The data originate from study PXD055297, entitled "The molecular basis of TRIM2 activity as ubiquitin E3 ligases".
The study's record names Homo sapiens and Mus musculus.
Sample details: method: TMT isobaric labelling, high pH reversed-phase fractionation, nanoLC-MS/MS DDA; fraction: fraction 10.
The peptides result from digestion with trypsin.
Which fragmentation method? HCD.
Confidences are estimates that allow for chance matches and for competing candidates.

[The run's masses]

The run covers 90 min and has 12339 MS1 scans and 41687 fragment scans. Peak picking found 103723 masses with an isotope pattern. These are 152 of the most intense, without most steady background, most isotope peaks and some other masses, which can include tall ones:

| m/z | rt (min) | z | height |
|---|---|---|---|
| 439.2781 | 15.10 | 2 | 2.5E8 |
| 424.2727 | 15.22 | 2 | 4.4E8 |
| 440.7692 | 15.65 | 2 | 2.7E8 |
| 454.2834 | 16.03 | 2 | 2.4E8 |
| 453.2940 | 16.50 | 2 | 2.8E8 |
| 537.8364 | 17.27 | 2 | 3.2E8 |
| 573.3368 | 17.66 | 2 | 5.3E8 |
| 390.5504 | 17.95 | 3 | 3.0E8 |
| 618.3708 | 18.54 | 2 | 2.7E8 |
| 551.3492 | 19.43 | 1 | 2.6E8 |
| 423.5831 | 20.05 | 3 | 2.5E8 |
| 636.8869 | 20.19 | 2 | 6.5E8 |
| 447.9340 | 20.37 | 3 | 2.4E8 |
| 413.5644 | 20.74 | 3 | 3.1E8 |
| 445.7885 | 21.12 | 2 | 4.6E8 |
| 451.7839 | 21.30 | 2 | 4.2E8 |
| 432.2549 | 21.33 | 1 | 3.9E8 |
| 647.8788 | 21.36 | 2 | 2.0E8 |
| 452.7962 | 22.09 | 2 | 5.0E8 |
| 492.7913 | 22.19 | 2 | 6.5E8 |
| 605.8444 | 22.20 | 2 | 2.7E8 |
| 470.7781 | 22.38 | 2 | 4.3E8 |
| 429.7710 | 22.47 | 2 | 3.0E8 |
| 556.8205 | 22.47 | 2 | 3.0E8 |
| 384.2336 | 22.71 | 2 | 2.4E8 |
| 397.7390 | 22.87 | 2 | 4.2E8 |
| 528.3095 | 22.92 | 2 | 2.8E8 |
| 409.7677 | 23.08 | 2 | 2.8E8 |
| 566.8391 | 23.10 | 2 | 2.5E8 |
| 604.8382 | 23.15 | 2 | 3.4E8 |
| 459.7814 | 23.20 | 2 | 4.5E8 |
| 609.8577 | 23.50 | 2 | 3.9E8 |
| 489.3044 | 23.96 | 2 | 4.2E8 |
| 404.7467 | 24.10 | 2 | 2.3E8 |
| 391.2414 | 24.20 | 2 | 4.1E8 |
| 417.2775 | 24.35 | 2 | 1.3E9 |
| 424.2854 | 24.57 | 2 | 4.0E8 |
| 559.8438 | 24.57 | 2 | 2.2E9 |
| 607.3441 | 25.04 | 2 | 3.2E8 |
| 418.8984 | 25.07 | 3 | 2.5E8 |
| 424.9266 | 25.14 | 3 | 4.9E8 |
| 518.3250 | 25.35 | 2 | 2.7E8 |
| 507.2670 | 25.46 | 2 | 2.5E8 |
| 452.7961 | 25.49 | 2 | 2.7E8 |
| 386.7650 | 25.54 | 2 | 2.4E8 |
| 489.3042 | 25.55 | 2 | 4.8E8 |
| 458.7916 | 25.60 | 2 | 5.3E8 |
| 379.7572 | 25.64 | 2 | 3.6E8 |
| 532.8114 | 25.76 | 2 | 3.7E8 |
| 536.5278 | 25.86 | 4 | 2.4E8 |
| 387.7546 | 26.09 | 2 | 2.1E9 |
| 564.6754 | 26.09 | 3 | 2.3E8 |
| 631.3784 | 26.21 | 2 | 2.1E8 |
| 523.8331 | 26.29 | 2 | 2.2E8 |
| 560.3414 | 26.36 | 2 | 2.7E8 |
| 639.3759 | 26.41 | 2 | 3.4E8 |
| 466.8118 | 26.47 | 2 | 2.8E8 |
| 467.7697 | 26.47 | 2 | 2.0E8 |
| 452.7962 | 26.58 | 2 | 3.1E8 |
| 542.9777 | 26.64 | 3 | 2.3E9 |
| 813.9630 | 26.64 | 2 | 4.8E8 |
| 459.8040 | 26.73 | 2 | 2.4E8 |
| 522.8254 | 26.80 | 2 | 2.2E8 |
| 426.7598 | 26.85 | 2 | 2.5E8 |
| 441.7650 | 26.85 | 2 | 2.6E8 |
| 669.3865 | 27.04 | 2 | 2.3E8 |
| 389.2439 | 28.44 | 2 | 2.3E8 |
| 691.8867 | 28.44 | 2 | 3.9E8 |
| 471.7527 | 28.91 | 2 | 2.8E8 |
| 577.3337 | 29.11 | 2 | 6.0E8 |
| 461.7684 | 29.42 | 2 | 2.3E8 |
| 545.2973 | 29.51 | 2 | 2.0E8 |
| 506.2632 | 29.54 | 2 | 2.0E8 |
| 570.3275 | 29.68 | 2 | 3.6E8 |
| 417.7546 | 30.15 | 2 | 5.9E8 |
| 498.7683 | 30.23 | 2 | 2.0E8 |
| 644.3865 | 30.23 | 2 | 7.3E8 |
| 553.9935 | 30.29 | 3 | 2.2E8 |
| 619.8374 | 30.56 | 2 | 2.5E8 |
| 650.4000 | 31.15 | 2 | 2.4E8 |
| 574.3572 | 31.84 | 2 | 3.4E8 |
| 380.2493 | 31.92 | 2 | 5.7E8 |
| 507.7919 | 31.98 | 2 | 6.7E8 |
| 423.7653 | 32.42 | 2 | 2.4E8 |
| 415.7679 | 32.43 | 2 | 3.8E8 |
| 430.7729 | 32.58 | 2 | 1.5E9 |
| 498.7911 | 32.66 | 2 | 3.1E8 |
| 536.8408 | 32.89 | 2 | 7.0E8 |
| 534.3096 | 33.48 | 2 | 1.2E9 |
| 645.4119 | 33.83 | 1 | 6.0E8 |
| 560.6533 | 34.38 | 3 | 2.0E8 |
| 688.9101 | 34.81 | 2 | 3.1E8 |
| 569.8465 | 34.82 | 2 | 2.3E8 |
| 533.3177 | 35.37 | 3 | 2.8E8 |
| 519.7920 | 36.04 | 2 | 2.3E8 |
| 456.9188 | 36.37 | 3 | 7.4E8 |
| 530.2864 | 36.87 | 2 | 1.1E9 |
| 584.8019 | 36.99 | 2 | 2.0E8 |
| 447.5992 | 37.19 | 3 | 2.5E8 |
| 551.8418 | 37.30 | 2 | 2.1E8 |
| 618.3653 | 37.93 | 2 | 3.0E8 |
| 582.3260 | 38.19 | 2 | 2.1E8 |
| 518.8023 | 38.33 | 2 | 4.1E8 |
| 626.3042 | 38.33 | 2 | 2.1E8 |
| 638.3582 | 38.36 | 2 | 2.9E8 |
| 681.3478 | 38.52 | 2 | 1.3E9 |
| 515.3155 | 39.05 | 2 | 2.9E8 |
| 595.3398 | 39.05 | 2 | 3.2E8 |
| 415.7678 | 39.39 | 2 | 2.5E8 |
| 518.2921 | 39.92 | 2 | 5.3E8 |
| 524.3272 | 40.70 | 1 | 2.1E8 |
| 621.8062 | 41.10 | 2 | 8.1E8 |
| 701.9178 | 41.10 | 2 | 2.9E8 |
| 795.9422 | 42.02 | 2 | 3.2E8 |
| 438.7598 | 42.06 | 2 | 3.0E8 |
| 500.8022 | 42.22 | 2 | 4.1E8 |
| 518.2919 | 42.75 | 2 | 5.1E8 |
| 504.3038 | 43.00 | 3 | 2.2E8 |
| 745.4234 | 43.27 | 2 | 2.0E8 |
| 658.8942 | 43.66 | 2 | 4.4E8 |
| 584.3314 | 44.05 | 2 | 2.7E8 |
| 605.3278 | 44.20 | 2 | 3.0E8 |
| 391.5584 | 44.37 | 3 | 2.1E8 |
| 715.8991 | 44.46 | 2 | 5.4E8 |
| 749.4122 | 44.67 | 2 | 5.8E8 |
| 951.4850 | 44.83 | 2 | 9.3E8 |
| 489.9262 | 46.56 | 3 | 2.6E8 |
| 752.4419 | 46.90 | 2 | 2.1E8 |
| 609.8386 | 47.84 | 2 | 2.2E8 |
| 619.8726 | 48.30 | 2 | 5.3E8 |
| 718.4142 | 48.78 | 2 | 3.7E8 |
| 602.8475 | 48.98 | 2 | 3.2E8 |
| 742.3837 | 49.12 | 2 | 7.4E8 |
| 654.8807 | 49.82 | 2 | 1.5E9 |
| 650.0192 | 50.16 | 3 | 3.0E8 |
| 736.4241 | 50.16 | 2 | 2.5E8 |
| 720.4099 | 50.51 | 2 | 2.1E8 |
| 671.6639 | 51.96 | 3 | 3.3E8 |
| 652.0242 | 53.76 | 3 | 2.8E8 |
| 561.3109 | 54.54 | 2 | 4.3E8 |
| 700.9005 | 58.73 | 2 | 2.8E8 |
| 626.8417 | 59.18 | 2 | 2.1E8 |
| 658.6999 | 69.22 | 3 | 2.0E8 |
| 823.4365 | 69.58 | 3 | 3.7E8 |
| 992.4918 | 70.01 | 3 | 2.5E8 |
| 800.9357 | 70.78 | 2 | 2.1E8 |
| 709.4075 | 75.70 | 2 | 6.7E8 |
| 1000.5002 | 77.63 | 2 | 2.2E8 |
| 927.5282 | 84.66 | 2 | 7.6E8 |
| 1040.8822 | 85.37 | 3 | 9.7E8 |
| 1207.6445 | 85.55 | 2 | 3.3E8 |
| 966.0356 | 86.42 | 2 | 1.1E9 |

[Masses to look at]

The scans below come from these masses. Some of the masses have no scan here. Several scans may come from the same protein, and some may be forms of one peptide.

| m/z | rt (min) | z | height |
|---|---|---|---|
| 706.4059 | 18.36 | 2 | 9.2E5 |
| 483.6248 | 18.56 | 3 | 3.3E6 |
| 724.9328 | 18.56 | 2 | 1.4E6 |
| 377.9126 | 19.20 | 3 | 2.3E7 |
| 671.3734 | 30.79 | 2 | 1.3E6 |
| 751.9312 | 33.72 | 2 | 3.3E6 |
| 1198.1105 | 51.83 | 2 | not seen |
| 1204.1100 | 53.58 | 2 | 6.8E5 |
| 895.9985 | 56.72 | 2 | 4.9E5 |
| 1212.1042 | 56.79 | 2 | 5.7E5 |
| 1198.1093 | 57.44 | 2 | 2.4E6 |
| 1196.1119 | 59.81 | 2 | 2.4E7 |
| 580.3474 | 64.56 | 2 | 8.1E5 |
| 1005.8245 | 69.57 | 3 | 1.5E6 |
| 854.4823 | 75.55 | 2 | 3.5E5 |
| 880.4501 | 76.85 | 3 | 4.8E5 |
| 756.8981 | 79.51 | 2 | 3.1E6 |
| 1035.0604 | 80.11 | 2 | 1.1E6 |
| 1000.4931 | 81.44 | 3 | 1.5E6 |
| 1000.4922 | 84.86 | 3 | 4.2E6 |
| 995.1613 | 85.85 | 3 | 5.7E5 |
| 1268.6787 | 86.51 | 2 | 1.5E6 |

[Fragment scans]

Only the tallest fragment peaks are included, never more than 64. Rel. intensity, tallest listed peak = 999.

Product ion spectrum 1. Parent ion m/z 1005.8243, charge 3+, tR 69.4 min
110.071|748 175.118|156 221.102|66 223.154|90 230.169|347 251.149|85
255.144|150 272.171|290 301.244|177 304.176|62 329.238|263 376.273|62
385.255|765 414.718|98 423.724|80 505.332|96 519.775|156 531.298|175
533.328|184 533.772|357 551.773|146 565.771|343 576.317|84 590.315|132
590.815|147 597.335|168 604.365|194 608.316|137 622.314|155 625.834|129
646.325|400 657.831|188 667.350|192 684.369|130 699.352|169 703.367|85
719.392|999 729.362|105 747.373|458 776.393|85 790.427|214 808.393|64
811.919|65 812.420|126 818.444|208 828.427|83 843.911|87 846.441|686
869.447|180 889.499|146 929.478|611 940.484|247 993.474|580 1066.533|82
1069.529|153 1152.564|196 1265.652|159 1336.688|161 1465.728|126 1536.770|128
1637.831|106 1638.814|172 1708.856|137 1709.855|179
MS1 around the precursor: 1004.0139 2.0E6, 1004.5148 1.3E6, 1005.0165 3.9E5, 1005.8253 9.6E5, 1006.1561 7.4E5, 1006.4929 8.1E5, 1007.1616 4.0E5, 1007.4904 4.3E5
Assignment: (+229.16)-VSDDTVM(+15.99)HLATAEALM(+15.99)EAGQSPDLPR
Estimated probability: 99%
Protein: ADP-ribosylhydrolase ARH1 (Adprh, P54923)
Assignments: 110.071 is imm(H) | 175.118 is y(1) | 223.154 is int(HL-CO) | 230.169 is intact tag | 251.149 is int(HL) | 255.144 is y(2)-NH3 | 272.171 is y(2) | 301.244 is a(1) | 329.238 is b(1) | 385.255 is y(3) | 531.298 is b(3) | 565.771 is b(8)++ | 597.335 is y(5) | 622.314 is b(9)++ | 646.325 is b(4) | 657.831 is b(10)++ | 684.369 is y(6) | 699.352 is b(11)-H2O++ | 729.362 is b(5)-H2O | 747.373 is b(5) | 808.393 is b(13)++ | 812.420 is y(7) | 818.444 is a(6) | 828.427 is b(6)-H2O | 843.911 is b(14)++ | 846.441 is b(6) | 869.447 is y(8) | 929.478 is b(7)-CH4SO | 940.484 is y(9) | 993.474 is b(7) | 1066.533 is b(8)-CH4SO | 1069.529 is y(10) | 1152.564 is y(11)-CH4SO | 1265.652 is y(12)-CH4SO | 1336.688 is y(13)-CH4SO | 1465.728 is y(14)-CH4SO | 1536.770 is y(15)-CH4SO | 1708.856 is y(17)-CH4SO | 1709.855 is y(17)-CH4SO isotope

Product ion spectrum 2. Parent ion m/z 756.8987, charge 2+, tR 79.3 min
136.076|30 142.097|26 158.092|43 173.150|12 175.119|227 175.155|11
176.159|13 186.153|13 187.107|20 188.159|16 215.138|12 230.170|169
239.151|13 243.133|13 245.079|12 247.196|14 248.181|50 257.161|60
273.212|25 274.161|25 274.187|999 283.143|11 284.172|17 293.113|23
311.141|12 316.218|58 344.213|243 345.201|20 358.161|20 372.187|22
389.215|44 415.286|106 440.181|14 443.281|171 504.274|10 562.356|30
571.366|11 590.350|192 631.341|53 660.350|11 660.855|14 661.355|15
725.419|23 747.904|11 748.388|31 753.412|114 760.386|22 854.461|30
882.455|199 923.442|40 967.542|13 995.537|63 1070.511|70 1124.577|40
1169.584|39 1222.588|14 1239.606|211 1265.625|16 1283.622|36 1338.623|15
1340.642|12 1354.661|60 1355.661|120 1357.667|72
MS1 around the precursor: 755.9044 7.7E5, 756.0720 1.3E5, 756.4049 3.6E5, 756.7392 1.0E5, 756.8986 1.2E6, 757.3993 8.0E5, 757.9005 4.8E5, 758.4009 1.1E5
Assignment: (+229.16)-NVFYELEDVR
Estimated probability: 99%
Protein: SRC kinase signaling inhibitor 1 (Srcin1, A0A571BG39)
Assignments: 136.076 is imm(Y) | 158.092 is y(1)-NH3 | 175.119 is y(1) | 215.138 is int(EL-CO) | 230.170 is intact tag | 243.133 is int(EL) | 245.079 is int(ED) | 257.161 is y(2)-NH3 | 274.187 is y(2) | 283.143 is int(FY-CO) | 293.113 is int(YE) | 311.141 is int(FY) | 316.218 is a(1) | 344.213 is b(1) | 358.161 is int(LED) | 372.187 is y(3)-NH3 | 389.215 is y(3) | 415.286 is a(2) | 440.181 is int(FYE) | 443.281 is b(2) | 562.356 is a(3) | 590.350 is b(3) | 631.341 is y(5) | 725.419 is a(4) | 748.388 is precursor-NH3++ | 753.412 is b(4) | 760.386 is y(6) | 854.461 is a(5) | 882.455 is b(5) | 923.442 is y(7) | 967.542 is a(6) | 995.537 is b(6) | 1070.511 is y(8) | 1124.577 is b(7) | 1169.584 is y(9) | 1222.588 is b(8)-NH3 | 1239.606 is b(8)

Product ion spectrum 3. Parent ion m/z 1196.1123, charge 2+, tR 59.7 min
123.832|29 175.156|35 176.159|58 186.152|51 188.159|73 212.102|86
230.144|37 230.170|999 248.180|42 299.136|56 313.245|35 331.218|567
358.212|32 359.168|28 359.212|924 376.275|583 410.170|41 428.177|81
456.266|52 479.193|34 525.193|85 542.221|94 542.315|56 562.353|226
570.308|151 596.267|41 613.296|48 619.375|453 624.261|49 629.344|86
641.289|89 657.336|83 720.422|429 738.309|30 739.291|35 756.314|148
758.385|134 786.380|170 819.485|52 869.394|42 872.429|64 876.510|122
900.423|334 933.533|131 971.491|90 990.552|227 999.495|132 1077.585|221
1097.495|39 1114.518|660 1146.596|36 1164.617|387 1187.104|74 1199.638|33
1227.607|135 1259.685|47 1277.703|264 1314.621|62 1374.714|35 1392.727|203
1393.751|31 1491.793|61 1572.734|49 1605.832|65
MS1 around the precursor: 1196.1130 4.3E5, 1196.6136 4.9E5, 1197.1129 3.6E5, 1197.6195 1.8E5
Assignment: (+229.16)-EPNSENVDISSGGGVTGWK(+229.16)
Estimated probability: 99%
Protein: Ras-related protein Rab-10 (Rab10, P61027)
Assignments: 212.102 is int(PN) | 230.170 is intact tag | 299.136 is int(PNS) | 331.218 is a(1) | 359.212 is b(1) | 376.275 is y(1) | 428.177 is int(PNSE) | 456.266 is b(2) | 542.221 is int(PNSEN) | 542.315 is a(3) | 562.353 is y(2) | 570.308 is b(3) | 619.375 is y(3) | 629.344 is a(4) | 641.289 is int(PNSENV) | 657.336 is b(4) | 720.422 is y(4) | 758.385 is a(5) | 786.380 is b(5) | 819.485 is y(5) | 872.429 is a(6) | 876.510 is y(6) | 900.423 is b(6) | 933.533 is y(7) | 971.491 is a(7) | 990.552 is y(8) | 999.495 is b(7) | 1077.585 is y(9) | 1097.495 is b(8)-NH3 | 1114.518 is b(8) | 1146.596 is y(10)-H2O | 1164.617 is y(10) | 1187.104 is precursor-H2O++ | 1227.607 is b(9) | 1259.685 is y(11)-H2O | 1277.703 is y(11) | 1314.621 is b(10) | 1374.714 is y(12)-H2O | 1392.727 is y(12) | 1491.793 is y(13) | 1572.734 is b(14) | 1605.832 is y(14)

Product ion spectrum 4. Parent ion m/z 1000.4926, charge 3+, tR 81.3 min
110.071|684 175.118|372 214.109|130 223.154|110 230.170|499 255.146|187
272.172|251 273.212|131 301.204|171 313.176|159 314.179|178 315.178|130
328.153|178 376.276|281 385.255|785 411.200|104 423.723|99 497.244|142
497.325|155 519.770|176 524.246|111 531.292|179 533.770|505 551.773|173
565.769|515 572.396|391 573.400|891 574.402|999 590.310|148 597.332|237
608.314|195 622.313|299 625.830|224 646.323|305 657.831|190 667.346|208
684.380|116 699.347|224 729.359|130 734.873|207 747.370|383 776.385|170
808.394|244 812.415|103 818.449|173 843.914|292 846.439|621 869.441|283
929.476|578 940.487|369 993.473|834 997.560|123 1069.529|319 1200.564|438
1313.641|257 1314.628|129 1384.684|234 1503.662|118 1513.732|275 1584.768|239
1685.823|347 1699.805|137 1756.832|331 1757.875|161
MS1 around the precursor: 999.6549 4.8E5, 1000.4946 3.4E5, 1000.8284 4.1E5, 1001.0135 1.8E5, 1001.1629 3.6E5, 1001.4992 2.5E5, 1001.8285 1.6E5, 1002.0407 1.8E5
Against scan 1, the neutral mass is about 16.00 Da lighter. The peaks in common include that scan's y(1), y(2), y(3), y(5), y(7), y(8), y(9) and y(10).
Assignment: (+229.16)-VSDDTVM(+15.99)HLATAEALMEAGQSPDLPR
Estimated probability: 99%
Protein: ADP-ribosylhydrolase ARH1 (Adprh, P54923)
Assignments: 110.071 is imm(H) | 175.118 is y(1) | 230.170 is intact tag | 255.146 is y(2)-NH3 | 272.172 is y(2) | 385.255 is y(3) | 531.292 is b(3) | 565.769 is b(8)++ | 597.332 is y(5) | 622.313 is b(9)++ | 646.323 is b(4) | 657.831 is b(10)++ | 667.346 is y(6)-NH3 | 699.347 is b(11)-H2O++ | 729.359 is b(5)-H2O | 734.873 is b(12)-H2O++ | 747.370 is b(5) | 808.394 is b(13)++ | 812.415 is y(7) | 818.449 is a(6) | 843.914 is b(14)++ | 846.439 is b(6) | 869.441 is y(8) | 929.476 is b(7)-CH4SO | 940.487 is y(9) | 993.473 is b(7) | 1069.529 is y(10) | 1200.564 is y(11) | 1313.641 is y(12) | 1384.684 is y(13) | 1513.732 is y(14) | 1584.768 is y(15) | 1685.823 is y(16) | 1756.832 is y(17)

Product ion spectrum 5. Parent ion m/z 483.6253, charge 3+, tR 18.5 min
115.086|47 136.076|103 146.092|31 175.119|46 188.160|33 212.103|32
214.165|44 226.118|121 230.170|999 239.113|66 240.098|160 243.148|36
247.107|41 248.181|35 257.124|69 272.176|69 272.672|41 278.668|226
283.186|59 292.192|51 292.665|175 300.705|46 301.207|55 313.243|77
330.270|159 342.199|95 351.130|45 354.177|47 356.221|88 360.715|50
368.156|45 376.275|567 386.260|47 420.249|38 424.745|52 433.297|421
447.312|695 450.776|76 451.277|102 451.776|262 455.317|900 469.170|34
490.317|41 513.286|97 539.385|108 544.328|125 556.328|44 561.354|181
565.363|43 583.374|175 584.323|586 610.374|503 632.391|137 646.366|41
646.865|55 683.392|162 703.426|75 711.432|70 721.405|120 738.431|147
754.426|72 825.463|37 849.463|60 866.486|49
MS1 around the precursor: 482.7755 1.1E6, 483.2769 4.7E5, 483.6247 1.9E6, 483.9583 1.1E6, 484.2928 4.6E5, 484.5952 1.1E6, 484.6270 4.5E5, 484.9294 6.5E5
Assignment: K(+229.16)PQQQYAK(+229.16)
Estimated probability: 90%
Protein: Thioredoxin-related transmembrane protein 1 (Tmx1, Q8VBT0)
Assignments: 136.076 is imm(Y) | 226.118 is int(PQ) | 230.170 is intact tag | 257.124 is int(QQ) | 283.186 is b(3)-H2O++ | 292.192 is b(3)++ | 330.270 is a(1) | 354.177 is int(PQQ) | 356.221 is b(4)++ | 376.275 is y(1) | 420.249 is b(5)++ | 447.312 is y(2) | 455.317 is b(2) | 565.363 is b(3)-H2O | 583.374 is b(3) | 610.374 is y(3) | 711.432 is b(4) | 721.405 is y(4)-NH3 | 738.431 is y(4) | 849.463 is y(5)-NH3 | 866.486 is y(5)

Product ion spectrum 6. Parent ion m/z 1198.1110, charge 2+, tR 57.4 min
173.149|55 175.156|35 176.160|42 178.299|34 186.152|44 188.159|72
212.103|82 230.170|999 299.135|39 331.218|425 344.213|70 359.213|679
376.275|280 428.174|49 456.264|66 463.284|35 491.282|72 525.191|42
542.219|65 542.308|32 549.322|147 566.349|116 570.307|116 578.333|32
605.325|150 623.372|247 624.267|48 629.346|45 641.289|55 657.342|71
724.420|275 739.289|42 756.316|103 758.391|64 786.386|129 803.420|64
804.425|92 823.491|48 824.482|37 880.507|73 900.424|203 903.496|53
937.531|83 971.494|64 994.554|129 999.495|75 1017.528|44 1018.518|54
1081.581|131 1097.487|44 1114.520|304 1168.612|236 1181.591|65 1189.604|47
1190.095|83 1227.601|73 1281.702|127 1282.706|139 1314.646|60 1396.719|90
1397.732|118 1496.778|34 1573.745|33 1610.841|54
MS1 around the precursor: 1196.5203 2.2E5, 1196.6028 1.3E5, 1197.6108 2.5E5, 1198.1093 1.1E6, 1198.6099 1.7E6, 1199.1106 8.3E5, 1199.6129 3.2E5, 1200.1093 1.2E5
Compared with scan 3, this peptide measures about 4.00 Da heavier. Recurring here: scan 3's b(4), b(5), b(6), b(7), b(8), b(9), b(10) and y(1). Moved by the same mass: that scan's y(2) to 566.349, y(3) to 623.372, y(4) to 724.420, y(5) to 823.491, y(6) to 880.507.
Assignment: (+229.16)-EPNSENVDISSGGGVTGW(+3.99)K(+229.16)
Estimated probability: 90%
Protein: Ras-related protein Rab-10 (Rab10, P61027)
Assignments: 212.103 is int(PN) | 230.170 is intact tag | 299.135 is int(PNS) | 331.218 is a(1) | 359.213 is b(1) | 376.275 is y(1) | 428.174 is int(PNSE) | 456.264 is b(2) | 542.219 is int(PNSEN) | 542.308 is a(3) | 549.322 is y(2)-NH3 | 566.349 is y(2) | 570.307 is b(3) | 623.372 is y(3) | 629.346 is a(4) | 641.289 is int(PNSENV) | 657.342 is b(4) | 724.420 is y(4) | 758.391 is a(5) | 786.386 is b(5) | 823.491 is y(5) | 880.507 is y(6) | 900.424 is b(6) | 937.531 is y(7) | 971.494 is a(7) | 994.554 is y(8) | 999.495 is b(7) | 1081.581 is y(9) | 1097.487 is b(8)-NH3 | 1114.520 is b(8) | 1168.612 is y(10) | 1189.604 is precursor-NH3++ | 1227.601 is b(9) | 1281.702 is y(11) | 1282.706 is y(11) isotope | 1314.646 is b(10) | 1396.719 is y(12) | 1397.732 is y(12) isotope

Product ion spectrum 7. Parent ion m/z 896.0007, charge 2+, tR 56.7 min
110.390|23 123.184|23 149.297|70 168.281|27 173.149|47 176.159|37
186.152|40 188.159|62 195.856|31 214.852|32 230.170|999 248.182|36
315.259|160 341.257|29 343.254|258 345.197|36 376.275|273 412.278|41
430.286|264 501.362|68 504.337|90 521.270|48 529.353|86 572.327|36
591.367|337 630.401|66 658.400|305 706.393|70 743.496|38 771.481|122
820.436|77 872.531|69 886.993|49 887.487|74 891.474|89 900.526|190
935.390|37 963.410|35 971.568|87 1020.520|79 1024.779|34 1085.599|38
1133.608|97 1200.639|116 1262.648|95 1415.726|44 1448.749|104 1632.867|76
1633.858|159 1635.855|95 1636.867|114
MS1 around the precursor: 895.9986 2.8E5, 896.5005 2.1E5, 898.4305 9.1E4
Assignment: (+229.16)-LSVELEANDSQK(+229.16)
Estimated probability: 99%
Protein: Protein EFR3 homolog A (Efr3a, Q8BG67)
Assignments: 230.170 is intact tag | 315.259 is a(1) | 343.254 is b(1) | 376.275 is y(1) | 412.278 is b(2)-H2O | 430.286 is b(2) | 501.362 is a(3) | 504.337 is y(2) | 529.353 is b(3) | 591.367 is y(3) | 630.401 is a(4) | 658.400 is b(4) | 706.393 is y(4) | 771.481 is b(5) | 820.436 is y(5) | 872.531 is a(6) | 886.993 is precursor-H2O++ | 887.487 is precursor-NH3++ | 891.474 is y(6) | 900.526 is b(6) | 971.568 is b(7) | 1020.520 is y(7) | 1085.599 is b(8) | 1133.608 is y(8) | 1200.639 is b(9) | 1262.648 is y(9) | 1415.726 is b(11) | 1448.749 is y(11)

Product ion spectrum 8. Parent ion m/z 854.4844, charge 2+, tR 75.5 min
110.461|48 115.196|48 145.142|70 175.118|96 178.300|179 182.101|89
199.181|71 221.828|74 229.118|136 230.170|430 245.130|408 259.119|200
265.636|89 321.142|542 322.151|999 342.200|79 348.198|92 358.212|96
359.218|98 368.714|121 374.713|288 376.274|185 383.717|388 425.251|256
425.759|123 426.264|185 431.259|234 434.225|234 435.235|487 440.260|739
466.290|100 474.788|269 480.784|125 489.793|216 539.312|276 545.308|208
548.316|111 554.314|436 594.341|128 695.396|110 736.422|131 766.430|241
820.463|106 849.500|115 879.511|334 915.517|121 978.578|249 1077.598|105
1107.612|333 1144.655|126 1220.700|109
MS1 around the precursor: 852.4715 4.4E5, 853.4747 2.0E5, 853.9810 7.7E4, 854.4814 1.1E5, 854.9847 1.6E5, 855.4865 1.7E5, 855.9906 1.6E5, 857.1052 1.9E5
Assignment: no confident match

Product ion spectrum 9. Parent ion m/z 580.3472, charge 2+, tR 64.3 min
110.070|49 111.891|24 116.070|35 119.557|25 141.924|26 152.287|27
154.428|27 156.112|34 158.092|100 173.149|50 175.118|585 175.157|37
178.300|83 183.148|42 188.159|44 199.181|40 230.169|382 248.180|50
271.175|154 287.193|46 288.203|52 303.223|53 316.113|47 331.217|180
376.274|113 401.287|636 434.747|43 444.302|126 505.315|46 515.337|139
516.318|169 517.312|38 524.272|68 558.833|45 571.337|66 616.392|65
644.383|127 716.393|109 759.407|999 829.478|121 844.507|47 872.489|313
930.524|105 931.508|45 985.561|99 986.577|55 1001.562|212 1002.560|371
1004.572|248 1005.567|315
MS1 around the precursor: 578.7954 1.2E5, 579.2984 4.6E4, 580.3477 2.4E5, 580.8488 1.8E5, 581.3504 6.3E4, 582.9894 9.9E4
Assignment: (+229.16)-TLAEDILR
Estimated probability: 99%
Protein: Ras-related protein Rab-10 (Rab10, P61027)
Assignments: 158.092 is y(1)-NH3 | 175.118 is y(1) | 230.169 is intact tag | 271.175 is y(2)-NH3 | 288.203 is y(2) | 303.223 is a(1) | 316.113 is int(AED) | 331.217 is b(1) | 401.287 is y(3) | 444.302 is b(2) | 515.337 is b(3) | 516.318 is y(4) | 571.337 is precursor-H2O++ | 644.383 is b(4) | 716.393 is y(6) | 759.407 is b(5) | 829.478 is y(7) | 872.489 is b(6)

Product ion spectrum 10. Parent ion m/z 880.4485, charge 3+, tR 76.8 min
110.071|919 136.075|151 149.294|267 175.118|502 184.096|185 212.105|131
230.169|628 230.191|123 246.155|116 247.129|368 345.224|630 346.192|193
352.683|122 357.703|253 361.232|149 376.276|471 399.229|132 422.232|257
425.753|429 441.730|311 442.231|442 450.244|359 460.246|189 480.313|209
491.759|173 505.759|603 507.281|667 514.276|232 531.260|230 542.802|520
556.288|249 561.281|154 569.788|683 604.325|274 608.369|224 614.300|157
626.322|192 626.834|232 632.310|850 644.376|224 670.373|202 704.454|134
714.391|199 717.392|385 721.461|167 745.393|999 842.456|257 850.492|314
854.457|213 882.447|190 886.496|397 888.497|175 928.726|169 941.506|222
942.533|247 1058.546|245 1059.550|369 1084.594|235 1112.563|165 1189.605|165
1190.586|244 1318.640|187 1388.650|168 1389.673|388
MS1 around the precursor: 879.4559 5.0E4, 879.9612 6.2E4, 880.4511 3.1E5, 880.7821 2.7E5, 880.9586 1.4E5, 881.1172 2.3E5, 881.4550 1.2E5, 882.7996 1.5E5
Assignment: (+229.16)-DGETIHQQLAQMGDLEAIDVAR
Estimated probability: 99%
Protein: ADP-ribosylhydrolase ARH1 (Adprh, P54923)
Assignments: 110.071 is imm(H) | 175.118 is y(1) | 230.169 is intact tag | 246.155 is y(2) | 345.224 is y(3) | 441.730 is b(6)++ | 460.246 is y(4) | 505.759 is b(7)++ | 531.260 is b(3) | 561.281 is b(8)-NH3++ | 569.788 is b(8)++ | 614.300 is b(4)-H2O | 626.322 is b(9)++ | 632.310 is b(4) | 644.376 is y(6) | 745.393 is b(5) | 854.457 is a(6) | 882.447 is b(6) | 886.496 is y(8) | 1058.546 is y(10)

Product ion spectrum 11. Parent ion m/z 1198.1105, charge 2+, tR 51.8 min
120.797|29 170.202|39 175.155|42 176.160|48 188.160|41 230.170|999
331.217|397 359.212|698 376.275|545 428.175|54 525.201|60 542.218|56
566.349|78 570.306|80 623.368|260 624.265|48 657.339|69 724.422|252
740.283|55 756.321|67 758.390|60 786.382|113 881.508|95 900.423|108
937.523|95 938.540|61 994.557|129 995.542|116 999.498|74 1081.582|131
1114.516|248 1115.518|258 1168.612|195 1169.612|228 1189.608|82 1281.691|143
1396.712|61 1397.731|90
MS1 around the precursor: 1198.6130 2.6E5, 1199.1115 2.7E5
The same precursor as scan 6, but 6 min earlier. Recurring here: scan 6's y(3), y(4), y(7), y(8), y(9), y(10), y(11) and y(12).
Assignment: (+229.16)-EPNSENVDISSGGGVTGW(+3.99)K(+229.16)
Estimated probability: 90%
Protein: Ras-related protein Rab-10 (Rab10, P61027)
Assignments: 230.170 is intact tag | 331.217 is a(1) | 359.212 is b(1) | 376.275 is y(1) | 428.175 is int(PNSE) | 542.218 is int(PNSEN) | 566.349 is y(2) | 570.306 is b(3) | 623.368 is y(3) | 657.339 is b(4) | 724.422 is y(4) | 758.390 is a(5) | 786.382 is b(5) | 900.423 is b(6) | 937.523 is y(7) | 994.557 is y(8) | 999.498 is b(7) | 1081.582 is y(9) | 1114.516 is b(8) | 1115.518 is b(8) isotope | 1168.612 is y(10) | 1169.612 is y(10) isotope | 1189.608 is precursor-NH3++ | 1281.691 is y(11) | 1396.712 is y(12)

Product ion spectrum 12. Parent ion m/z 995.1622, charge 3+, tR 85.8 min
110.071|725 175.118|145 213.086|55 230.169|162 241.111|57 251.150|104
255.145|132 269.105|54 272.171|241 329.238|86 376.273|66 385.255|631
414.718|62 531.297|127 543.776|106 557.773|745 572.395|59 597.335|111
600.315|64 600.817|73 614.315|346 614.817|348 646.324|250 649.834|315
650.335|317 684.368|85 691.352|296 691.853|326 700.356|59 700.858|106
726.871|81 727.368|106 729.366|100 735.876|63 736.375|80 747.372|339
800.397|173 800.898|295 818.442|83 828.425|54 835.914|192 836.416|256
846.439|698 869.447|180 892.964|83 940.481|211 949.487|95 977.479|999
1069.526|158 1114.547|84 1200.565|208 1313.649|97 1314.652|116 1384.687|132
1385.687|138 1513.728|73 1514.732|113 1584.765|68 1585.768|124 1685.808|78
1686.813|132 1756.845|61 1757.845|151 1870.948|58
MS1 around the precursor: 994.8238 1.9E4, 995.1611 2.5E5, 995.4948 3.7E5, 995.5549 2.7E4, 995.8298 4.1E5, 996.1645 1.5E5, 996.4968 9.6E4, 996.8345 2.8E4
Relative to scan 4, the neutral mass is about 15.99 Da lighter. The peaks in common include that scan's y(10), y(11), y(12), y(13), y(14), y(15), y(16) and y(17). Moved by the same mass, divided by the ion's charge: scan 4's b(7) to 977.479, b(8)++ to 557.773, b(9)++ to 614.315, b(10)++ to 649.834, b(13)++ to 800.397.
Assignment: (+229.16)-VSDDTVMHLATAEALMEAGQSPDLPR
Estimated probability: 99%
Protein: ADP-ribosylhydrolase ARH1 (Adprh, P54923)
Assignments: 110.071 is imm(H) | 175.118 is y(1) | 213.086 is int(PD) | 230.169 is intact tag | 241.111 is int(MH-CO) | 251.150 is int(HL) | 255.145 is y(2)-NH3 | 269.105 is int(MH) | 272.171 is y(2) | 329.238 is b(1) | 385.255 is y(3) | 531.297 is b(3) | 557.773 is b(8)++ | 597.335 is y(5) | 614.315 is b(9)++ | 614.817 is b(9)++ isotope | 646.324 is b(4) | 649.834 is b(10)++ | 650.335 is b(10)++ isotope | 684.368 is y(6) | 691.352 is b(11)-H2O++ | 691.853 is b(11)-H2O++ isotope | 700.356 is b(11)++ | 726.871 is b(12)-H2O++ | 727.368 is b(12)-H2O++ isotope | 729.366 is b(5)-H2O | 735.876 is b(12)++ | 736.375 is b(12)++ isotope | 747.372 is b(5) | 800.397 is b(13)++ | 800.898 is b(13)++ isotope | 818.442 is a(6) | 828.425 is b(6)-H2O | 835.914 is b(14)++ | 836.416 is b(14)++ isotope | 846.439 is b(6) | 869.447 is y(8) | 940.481 is y(9) | 949.487 is a(7) | 977.479 is b(7) | 1069.526 is y(10) | 1114.547 is b(8) | 1200.565 is y(11) | 1313.649 is y(12) | 1314.652 is y(12) isotope | 1384.687 is y(13) | 1385.687 is y(13) isotope | 1513.728 is y(14) | 1514.732 is y(14) isotope | 1584.765 is y(15) | 1585.768 is y(15) isotope | 1685.808 is y(16) | 1686.813 is y(16) isotope | 1756.845 is y(17)

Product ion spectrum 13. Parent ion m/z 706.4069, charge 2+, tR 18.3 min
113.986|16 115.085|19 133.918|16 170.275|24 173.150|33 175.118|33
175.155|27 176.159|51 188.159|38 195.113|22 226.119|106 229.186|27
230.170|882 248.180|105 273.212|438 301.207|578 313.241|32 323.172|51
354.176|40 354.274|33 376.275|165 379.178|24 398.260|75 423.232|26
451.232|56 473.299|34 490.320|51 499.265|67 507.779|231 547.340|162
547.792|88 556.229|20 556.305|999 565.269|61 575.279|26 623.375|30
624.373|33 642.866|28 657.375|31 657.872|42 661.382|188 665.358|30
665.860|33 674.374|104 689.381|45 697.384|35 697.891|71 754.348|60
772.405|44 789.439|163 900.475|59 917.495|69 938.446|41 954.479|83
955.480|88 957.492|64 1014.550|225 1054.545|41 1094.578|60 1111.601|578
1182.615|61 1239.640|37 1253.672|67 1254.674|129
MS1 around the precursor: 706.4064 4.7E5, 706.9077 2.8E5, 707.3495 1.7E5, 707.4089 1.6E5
Assignment: (+229.16)-APPQQNGNK(+229.16)
Estimated probability: 99%
Protein: CBP80/20-dependent translation initiation factor (Ctif, Q6PEE2)
Assignments: 195.113 is int(PP) | 226.119 is int(PQ) | 230.170 is intact tag | 273.212 is a(1) | 301.207 is b(1) | 323.172 is int(PPQ) | 354.176 is int(PQQ) | 376.275 is y(1) | 398.260 is b(2) | 451.232 is int(PPQQ) | 490.320 is y(2) | 499.265 is y(7)-NH3++ | 507.779 is y(7)++ | 547.340 is y(3) | 547.792 is y(8)-NH3++ | 556.305 is y(8)++ | 565.269 is int(PPQQN) | 623.375 is b(4) | 661.382 is y(4) | 697.891 is precursor-NH3++ | 789.439 is y(5) | 900.475 is y(6)-NH3 | 917.495 is y(6) | 1014.550 is y(7) | 1094.578 is y(8)-NH3 | 1111.601 is y(8)

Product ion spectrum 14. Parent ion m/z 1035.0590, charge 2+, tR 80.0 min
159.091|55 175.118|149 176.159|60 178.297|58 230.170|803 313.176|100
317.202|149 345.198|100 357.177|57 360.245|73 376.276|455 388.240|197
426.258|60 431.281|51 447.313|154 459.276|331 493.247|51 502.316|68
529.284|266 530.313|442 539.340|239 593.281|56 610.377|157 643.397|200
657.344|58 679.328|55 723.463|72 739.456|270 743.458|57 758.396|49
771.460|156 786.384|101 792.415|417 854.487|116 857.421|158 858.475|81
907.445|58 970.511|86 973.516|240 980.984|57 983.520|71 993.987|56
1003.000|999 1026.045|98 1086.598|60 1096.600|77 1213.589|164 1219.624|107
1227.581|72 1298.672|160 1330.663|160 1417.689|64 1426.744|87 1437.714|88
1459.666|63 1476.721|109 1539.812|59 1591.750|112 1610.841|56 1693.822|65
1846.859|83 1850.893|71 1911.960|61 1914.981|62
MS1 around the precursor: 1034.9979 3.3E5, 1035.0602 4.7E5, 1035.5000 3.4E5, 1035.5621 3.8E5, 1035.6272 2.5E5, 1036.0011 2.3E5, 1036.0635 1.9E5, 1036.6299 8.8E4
Assignment: (+229.16)-SAAALQSDLEDSLYK(+229.16)
Estimated probability: 99%
Protein: SRC kinase signaling inhibitor 1 (Srcin1, A0A571BG39)
Assignments: 230.170 is intact tag | 317.202 is b(1) | 360.245 is a(2) | 376.276 is y(1) | 388.240 is b(2) | 431.281 is a(3) | 459.276 is b(3) | 502.316 is a(4) | 530.313 is b(4) | 539.340 is y(2) | 643.397 is b(5) | 739.456 is y(4) | 743.458 is a(6) | 771.460 is b(6) | 854.487 is y(5) | 858.475 is b(7) | 973.516 is b(8) | 983.520 is y(6) | 1026.045 is precursor-H2O++ | 1086.598 is b(9) | 1096.600 is y(7) | 1298.672 is y(9) | 1330.663 is b(11) | 1417.689 is b(12) | 1426.744 is y(10) | 1539.812 is y(11) | 1610.841 is y(12) | 1693.822 is b(14)

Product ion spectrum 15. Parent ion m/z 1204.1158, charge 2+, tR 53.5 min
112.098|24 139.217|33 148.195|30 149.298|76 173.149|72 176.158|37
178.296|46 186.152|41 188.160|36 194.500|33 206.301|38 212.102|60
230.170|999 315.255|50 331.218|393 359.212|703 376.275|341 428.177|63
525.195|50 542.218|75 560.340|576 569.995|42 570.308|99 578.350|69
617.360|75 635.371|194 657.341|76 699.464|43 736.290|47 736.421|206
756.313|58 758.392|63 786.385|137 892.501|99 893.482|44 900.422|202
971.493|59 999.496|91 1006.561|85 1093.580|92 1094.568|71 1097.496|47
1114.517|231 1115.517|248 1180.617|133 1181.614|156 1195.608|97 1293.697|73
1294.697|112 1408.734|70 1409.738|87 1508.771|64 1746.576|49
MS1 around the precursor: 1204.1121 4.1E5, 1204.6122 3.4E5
Compared with scan 3, this peptide measures about 16.01 Da heavier. The peaks in common include scan 3's b(1), b(3), b(4), b(5), b(6), b(7), b(8) and y(1). Shifted by that mass: scan 3's y(2) to 578.350, y(3) to 635.371, y(4) to 736.421, y(6) to 892.501, y(8) to 1006.561.
Assignment: (+229.16)-EPNSENVDISSGGGVTGW(+15.99)K(+229.16)
Estimated probability: 90%
Protein: Ras-related protein Rab-10 (Rab10, P61027)
Assignments: 212.102 is int(PN) | 230.170 is intact tag | 331.218 is a(1) | 359.212 is b(1) | 376.275 is y(1) | 428.177 is int(PNSE) | 542.218 is int(PNSEN) | 560.340 is y(2)-H2O | 570.308 is b(3) | 578.350 is y(2) | 617.360 is y(3)-H2O | 635.371 is y(3) | 657.341 is b(4) | 736.421 is y(4) | 758.392 is a(5) | 786.385 is b(5) | 892.501 is y(6) | 900.422 is b(6) | 971.493 is a(7) | 999.496 is b(7) | 1006.561 is y(8) | 1093.580 is y(9) | 1097.496 is b(8)-NH3 | 1114.517 is b(8) | 1115.517 is b(8) isotope | 1180.617 is y(10) | 1181.614 is y(10) isotope | 1195.608 is precursor-NH3++ | 1293.697 is y(11) | 1294.697 is y(11) isotope | 1408.734 is y(12) | 1409.738 is y(12) isotope

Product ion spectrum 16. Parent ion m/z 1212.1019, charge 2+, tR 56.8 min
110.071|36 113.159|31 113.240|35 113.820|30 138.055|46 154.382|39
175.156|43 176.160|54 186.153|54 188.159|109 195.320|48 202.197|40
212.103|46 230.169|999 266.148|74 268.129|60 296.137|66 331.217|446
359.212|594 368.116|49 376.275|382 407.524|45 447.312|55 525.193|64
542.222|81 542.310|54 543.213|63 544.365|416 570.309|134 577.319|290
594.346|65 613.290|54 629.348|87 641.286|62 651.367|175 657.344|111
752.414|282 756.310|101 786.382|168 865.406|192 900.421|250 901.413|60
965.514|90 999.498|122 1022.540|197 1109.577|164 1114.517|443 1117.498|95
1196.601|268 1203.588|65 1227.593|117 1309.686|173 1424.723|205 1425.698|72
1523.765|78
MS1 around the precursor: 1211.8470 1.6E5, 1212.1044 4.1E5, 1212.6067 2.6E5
Against scan 3, this peptide measures about 31.98 Da heavier. Recurring here: that scan's b(3), b(4), b(5), b(6), b(7), b(8), b(9) and y(1). Shifted by that mass: that scan's y(2) to 594.346, y(3) to 651.367, y(4) to 752.414, y(7) to 965.514, y(8) to 1022.540.
Assignment: (+229.16)-EPNSENVDISSGGGVTGW(+31.99)K(+229.16)
Estimated probability: 90%
Protein: Ras-related protein Rab-10 (Rab10, P61027)
Assignments: 212.103 is int(PN) | 230.169 is intact tag | 331.217 is a(1) | 359.212 is b(1) | 376.275 is y(1) | 542.222 is int(PNSEN) | 542.310 is a(3) | 570.309 is b(3) | 577.319 is y(2)-NH3 | 594.346 is y(2) | 629.348 is a(4) | 641.286 is int(PNSENV) | 651.367 is y(3) | 657.344 is b(4) | 752.414 is y(4) | 786.382 is b(5) | 900.421 is b(6) | 965.514 is y(7) | 999.498 is b(7) | 1022.540 is y(8) | 1109.577 is y(9) | 1114.517 is b(8) | 1196.601 is y(10) | 1203.588 is precursor-NH3++ | 1227.593 is b(9) | 1309.686 is y(11) | 1424.723 is y(12) | 1523.765 is y(13)

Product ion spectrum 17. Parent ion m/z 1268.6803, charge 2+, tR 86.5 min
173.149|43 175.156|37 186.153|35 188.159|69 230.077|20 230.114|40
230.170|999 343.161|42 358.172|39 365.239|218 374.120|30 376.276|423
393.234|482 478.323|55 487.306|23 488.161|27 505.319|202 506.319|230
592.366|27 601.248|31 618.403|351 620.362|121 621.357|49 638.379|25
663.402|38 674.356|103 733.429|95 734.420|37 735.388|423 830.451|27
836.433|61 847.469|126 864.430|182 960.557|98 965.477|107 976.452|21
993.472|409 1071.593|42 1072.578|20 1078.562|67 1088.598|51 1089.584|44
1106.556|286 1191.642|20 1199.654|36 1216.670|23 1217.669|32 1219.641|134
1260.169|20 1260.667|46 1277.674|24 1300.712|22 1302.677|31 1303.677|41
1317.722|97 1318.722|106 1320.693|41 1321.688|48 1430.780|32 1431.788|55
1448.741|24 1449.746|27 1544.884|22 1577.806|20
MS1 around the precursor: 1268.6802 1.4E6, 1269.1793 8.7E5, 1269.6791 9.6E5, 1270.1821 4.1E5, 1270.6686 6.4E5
Assignment: (+229.16)-YLNDEELITQQLNDLEK(+229.16)
Estimated probability: 99%
Protein: SRC kinase signaling inhibitor 1 (Srcin1, A0A571BG39)
Assignments: 230.077 is int(ND) | 230.114 is int(TQ) | 230.170 is intact tag | 343.161 is int(LND) | 358.172 is int(TQQ) | 365.239 is a(1) | 374.120 is int(DEE) | 376.276 is y(1) | 393.234 is b(1) | 478.323 is a(2) | 487.306 is y(2)-H2O | 488.161 is int(NDEE) | 505.319 is y(2) | 506.319 is b(2) | 592.366 is a(3) | 618.403 is y(3) | 620.362 is b(3) | 733.429 is y(4) | 735.388 is b(4) | 830.451 is y(5)-NH3 | 836.433 is a(5) | 847.469 is y(5) | 864.430 is b(5) | 960.557 is y(6) | 965.477 is a(6) | 976.452 is b(6)-NH3 | 993.472 is b(6) | 1071.593 is y(7)-NH3 | 1072.578 is y(16)++ | 1078.562 is a(7) | 1106.556 is b(7) | 1191.642 is a(8) | 1199.654 is y(8)-NH3 | 1216.670 is y(8) | 1217.669 is y(8) isotope | 1219.641 is b(8) | 1260.169 is precursor-NH3++ | 1260.667 is precursor-NH3++ isotope | 1302.677 is b(9)-H2O | 1303.677 is b(9)-H2O isotope | 1317.722 is y(9) | 1318.722 is y(9) isotope | 1320.693 is b(9) | 1321.688 is b(9) isotope | 1448.741 is b(10) | 1449.746 is b(10) isotope

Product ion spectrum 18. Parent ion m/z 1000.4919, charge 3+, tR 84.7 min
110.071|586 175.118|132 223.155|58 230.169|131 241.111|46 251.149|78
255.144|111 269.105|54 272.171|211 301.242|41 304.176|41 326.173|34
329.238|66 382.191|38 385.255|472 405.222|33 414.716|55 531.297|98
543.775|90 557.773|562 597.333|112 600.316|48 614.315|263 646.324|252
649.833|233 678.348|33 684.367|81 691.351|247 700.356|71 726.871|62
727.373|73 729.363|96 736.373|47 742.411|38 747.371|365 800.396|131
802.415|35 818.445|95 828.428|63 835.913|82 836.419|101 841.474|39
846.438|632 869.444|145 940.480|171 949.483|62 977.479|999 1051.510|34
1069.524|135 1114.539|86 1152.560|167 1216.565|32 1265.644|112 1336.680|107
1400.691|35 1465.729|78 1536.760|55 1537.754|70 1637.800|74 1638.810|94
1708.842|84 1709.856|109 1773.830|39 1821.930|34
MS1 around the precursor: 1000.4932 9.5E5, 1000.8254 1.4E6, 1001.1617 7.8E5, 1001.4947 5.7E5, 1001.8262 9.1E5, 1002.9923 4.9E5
The same precursor as scan 4, but 3 min later. A modification may sit on another residue here, which would move the fragments between the two sites. Recurring here: scan 4's b(6), y(1), y(2), y(3), y(5), y(8), y(9) and y(10).
Assignment: (+229.16)-VSDDTVMHLATAEALM(+15.99)EAGQSPDLPR
Estimated probability: 99%
Protein: ADP-ribosylhydrolase ARH1 (Adprh, P54923)
Assignments: 110.071 is imm(H) | 175.118 is y(1) | 223.155 is int(HL-CO) | 230.169 is intact tag | 241.111 is int(MH-CO) | 251.149 is int(HL) | 255.144 is y(2)-NH3 | 269.105 is int(MH) | 272.171 is y(2) | 301.242 is a(1) | 326.173 is int(PDL) | 329.238 is b(1) | 382.191 is int(MHL) | 385.255 is y(3) | 531.297 is b(3) | 557.773 is b(8)++ | 597.333 is y(5) | 614.315 is b(9)++ | 646.324 is b(4) | 649.833 is b(10)++ | 684.367 is y(6) | 691.351 is b(11)-H2O++ | 700.356 is b(11)++ | 726.871 is b(12)-H2O++ | 727.373 is b(12)-H2O++ isotope | 729.363 is b(5)-H2O | 747.371 is b(5) | 800.396 is b(13)++ | 818.445 is a(6) | 828.428 is b(6)-H2O | 835.913 is b(14)++ | 836.419 is b(14)++ isotope | 846.438 is b(6) | 869.444 is y(8) | 940.480 is y(9) | 949.483 is a(7) | 977.479 is b(7) | 1051.510 is y(10)-H2O | 1069.524 is y(10) | 1114.539 is b(8) | 1152.560 is y(11)-CH4SO | 1216.565 is y(11) | 1265.644 is y(12)-CH4SO | 1336.680 is y(13)-CH4SO | 1400.691 is y(13) | 1465.729 is y(14)-CH4SO | 1536.760 is y(15)-CH4SO | 1537.754 is y(15)-CH4SO isotope | 1637.800 is y(16)-CH4SO | 1638.810 is y(16)-CH4SO isotope | 1708.842 is y(17)-CH4SO | 1709.856 is y(17)-CH4SO isotope | 1821.930 is y(18)-CH4SO

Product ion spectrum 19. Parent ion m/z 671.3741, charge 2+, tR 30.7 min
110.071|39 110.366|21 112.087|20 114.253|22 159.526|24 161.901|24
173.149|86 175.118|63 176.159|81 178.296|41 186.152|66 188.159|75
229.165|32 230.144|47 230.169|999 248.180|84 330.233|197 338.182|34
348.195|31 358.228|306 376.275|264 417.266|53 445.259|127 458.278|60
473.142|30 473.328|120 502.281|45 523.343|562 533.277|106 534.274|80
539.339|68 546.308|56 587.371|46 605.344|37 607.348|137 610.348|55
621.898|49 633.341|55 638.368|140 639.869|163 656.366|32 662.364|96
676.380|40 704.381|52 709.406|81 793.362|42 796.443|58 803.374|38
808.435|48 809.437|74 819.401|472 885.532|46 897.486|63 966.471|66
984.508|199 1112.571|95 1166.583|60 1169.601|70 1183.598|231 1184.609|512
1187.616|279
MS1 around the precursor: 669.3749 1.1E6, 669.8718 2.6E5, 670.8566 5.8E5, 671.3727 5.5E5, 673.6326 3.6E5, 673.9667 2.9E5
Assignment: (+229.16)-QSTSADFK(+229.16)
Estimated probability: 99%
Protein: Poly(A) binding protein, cytoplasmic 1-like 2A (Pabpc1l2a, A0ABA7IW68)
Assignments: 230.169 is intact tag | 330.233 is a(1) | 358.228 is b(1) | 376.275 is y(1) | 417.266 is a(2) | 445.259 is b(2) | 523.343 is y(2) | 546.308 is b(3) | 605.344 is a(4) | 633.341 is b(4) | 638.368 is y(3) | 662.364 is precursor-H2O++ | 676.380 is a(5) | 704.381 is b(5) | 709.406 is y(4) | 796.443 is y(5) | 819.401 is b(6) | 897.486 is y(6) | 966.471 is b(7) | 984.508 is y(7)

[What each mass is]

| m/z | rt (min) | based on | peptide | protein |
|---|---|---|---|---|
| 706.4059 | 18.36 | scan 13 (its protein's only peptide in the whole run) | (+229.16)-APPQQNGNK(+229.16) | Ctif (rests on one peptide) |
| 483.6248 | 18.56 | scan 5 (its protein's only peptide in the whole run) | K(+229.16)PQQQYAK(+229.16) | Tmx1 (rests on one peptide) |
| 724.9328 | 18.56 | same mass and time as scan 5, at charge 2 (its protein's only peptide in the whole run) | K(+229.16)PQQQYAK(+229.16) | Tmx1 (rests on one peptide) |
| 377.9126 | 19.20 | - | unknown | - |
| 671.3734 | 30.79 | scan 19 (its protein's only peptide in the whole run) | (+229.16)-QSTSADFK(+229.16) | Pabpc1l2a (rests on one peptide) |
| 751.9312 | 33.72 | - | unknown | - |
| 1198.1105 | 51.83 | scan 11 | (+229.16)-EPNSENVDISSGGGVTGW(+3.99)K(+229.16) | Rab10 |
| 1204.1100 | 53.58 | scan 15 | (+229.16)-EPNSENVDISSGGGVTGW(+15.99)K(+229.16) | Rab10 |
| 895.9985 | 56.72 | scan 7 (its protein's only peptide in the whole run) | (+229.16)-LSVELEANDSQK(+229.16) | Efr3a (rests on one peptide) |
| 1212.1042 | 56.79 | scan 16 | (+229.16)-EPNSENVDISSGGGVTGW(+31.99)K(+229.16) | Rab10 |
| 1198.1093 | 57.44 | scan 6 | (+229.16)-EPNSENVDISSGGGVTGW(+3.99)K(+229.16) | Rab10 |
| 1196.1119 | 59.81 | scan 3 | (+229.16)-EPNSENVDISSGGGVTGWK(+229.16) | Rab10 |
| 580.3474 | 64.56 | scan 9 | (+229.16)-TLAEDILR | Rab10 |
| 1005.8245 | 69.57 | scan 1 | (+229.16)-VSDDTVM(+15.99)HLATAEALM(+15.99)EAGQSPDLPR | Adprh |
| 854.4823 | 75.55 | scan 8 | unknown | - |
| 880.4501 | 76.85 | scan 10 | (+229.16)-DGETIHQQLAQMGDLEAIDVAR | Adprh |
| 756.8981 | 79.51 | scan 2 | (+229.16)-NVFYELEDVR | Srcin1 |
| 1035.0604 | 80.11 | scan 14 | (+229.16)-SAAALQSDLEDSLYK(+229.16) | Srcin1 |
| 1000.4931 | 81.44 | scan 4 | (+229.16)-VSDDTVM(+15.99)HLATAEALMEAGQSPDLPR | Adprh |
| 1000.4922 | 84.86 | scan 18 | (+229.16)-VSDDTVMHLATAEALM(+15.99)EAGQSPDLPR | Adprh |
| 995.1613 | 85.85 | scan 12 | (+229.16)-VSDDTVMHLATAEALMEAGQSPDLPR | Adprh |
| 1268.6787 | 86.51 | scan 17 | (+229.16)-YLNDEELITQQLNDLEK(+229.16) | Srcin1 |

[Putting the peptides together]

- Scans 1, 4, 10, 12 and 18: 2 peptides of ADP-ribosylhydrolase ARH1 (Adprh, P54923). These scans cover residues 34-55 and 58-83 of its 362 residues.
- Scans 2, 14 and 17: 3 peptides of SRC kinase signaling inhibitor 1 (Srcin1, A0A571BG39). These scans cover residues 239-248, 440-454 and 723-739 of its 1357 residues.
- Scans 3, 6, 9, 11, 15 and 16: 2 peptides of Ras-related protein Rab-10 (Rab10, P61027). These scans cover residues 165-172 and 178-196 of its 200 residues.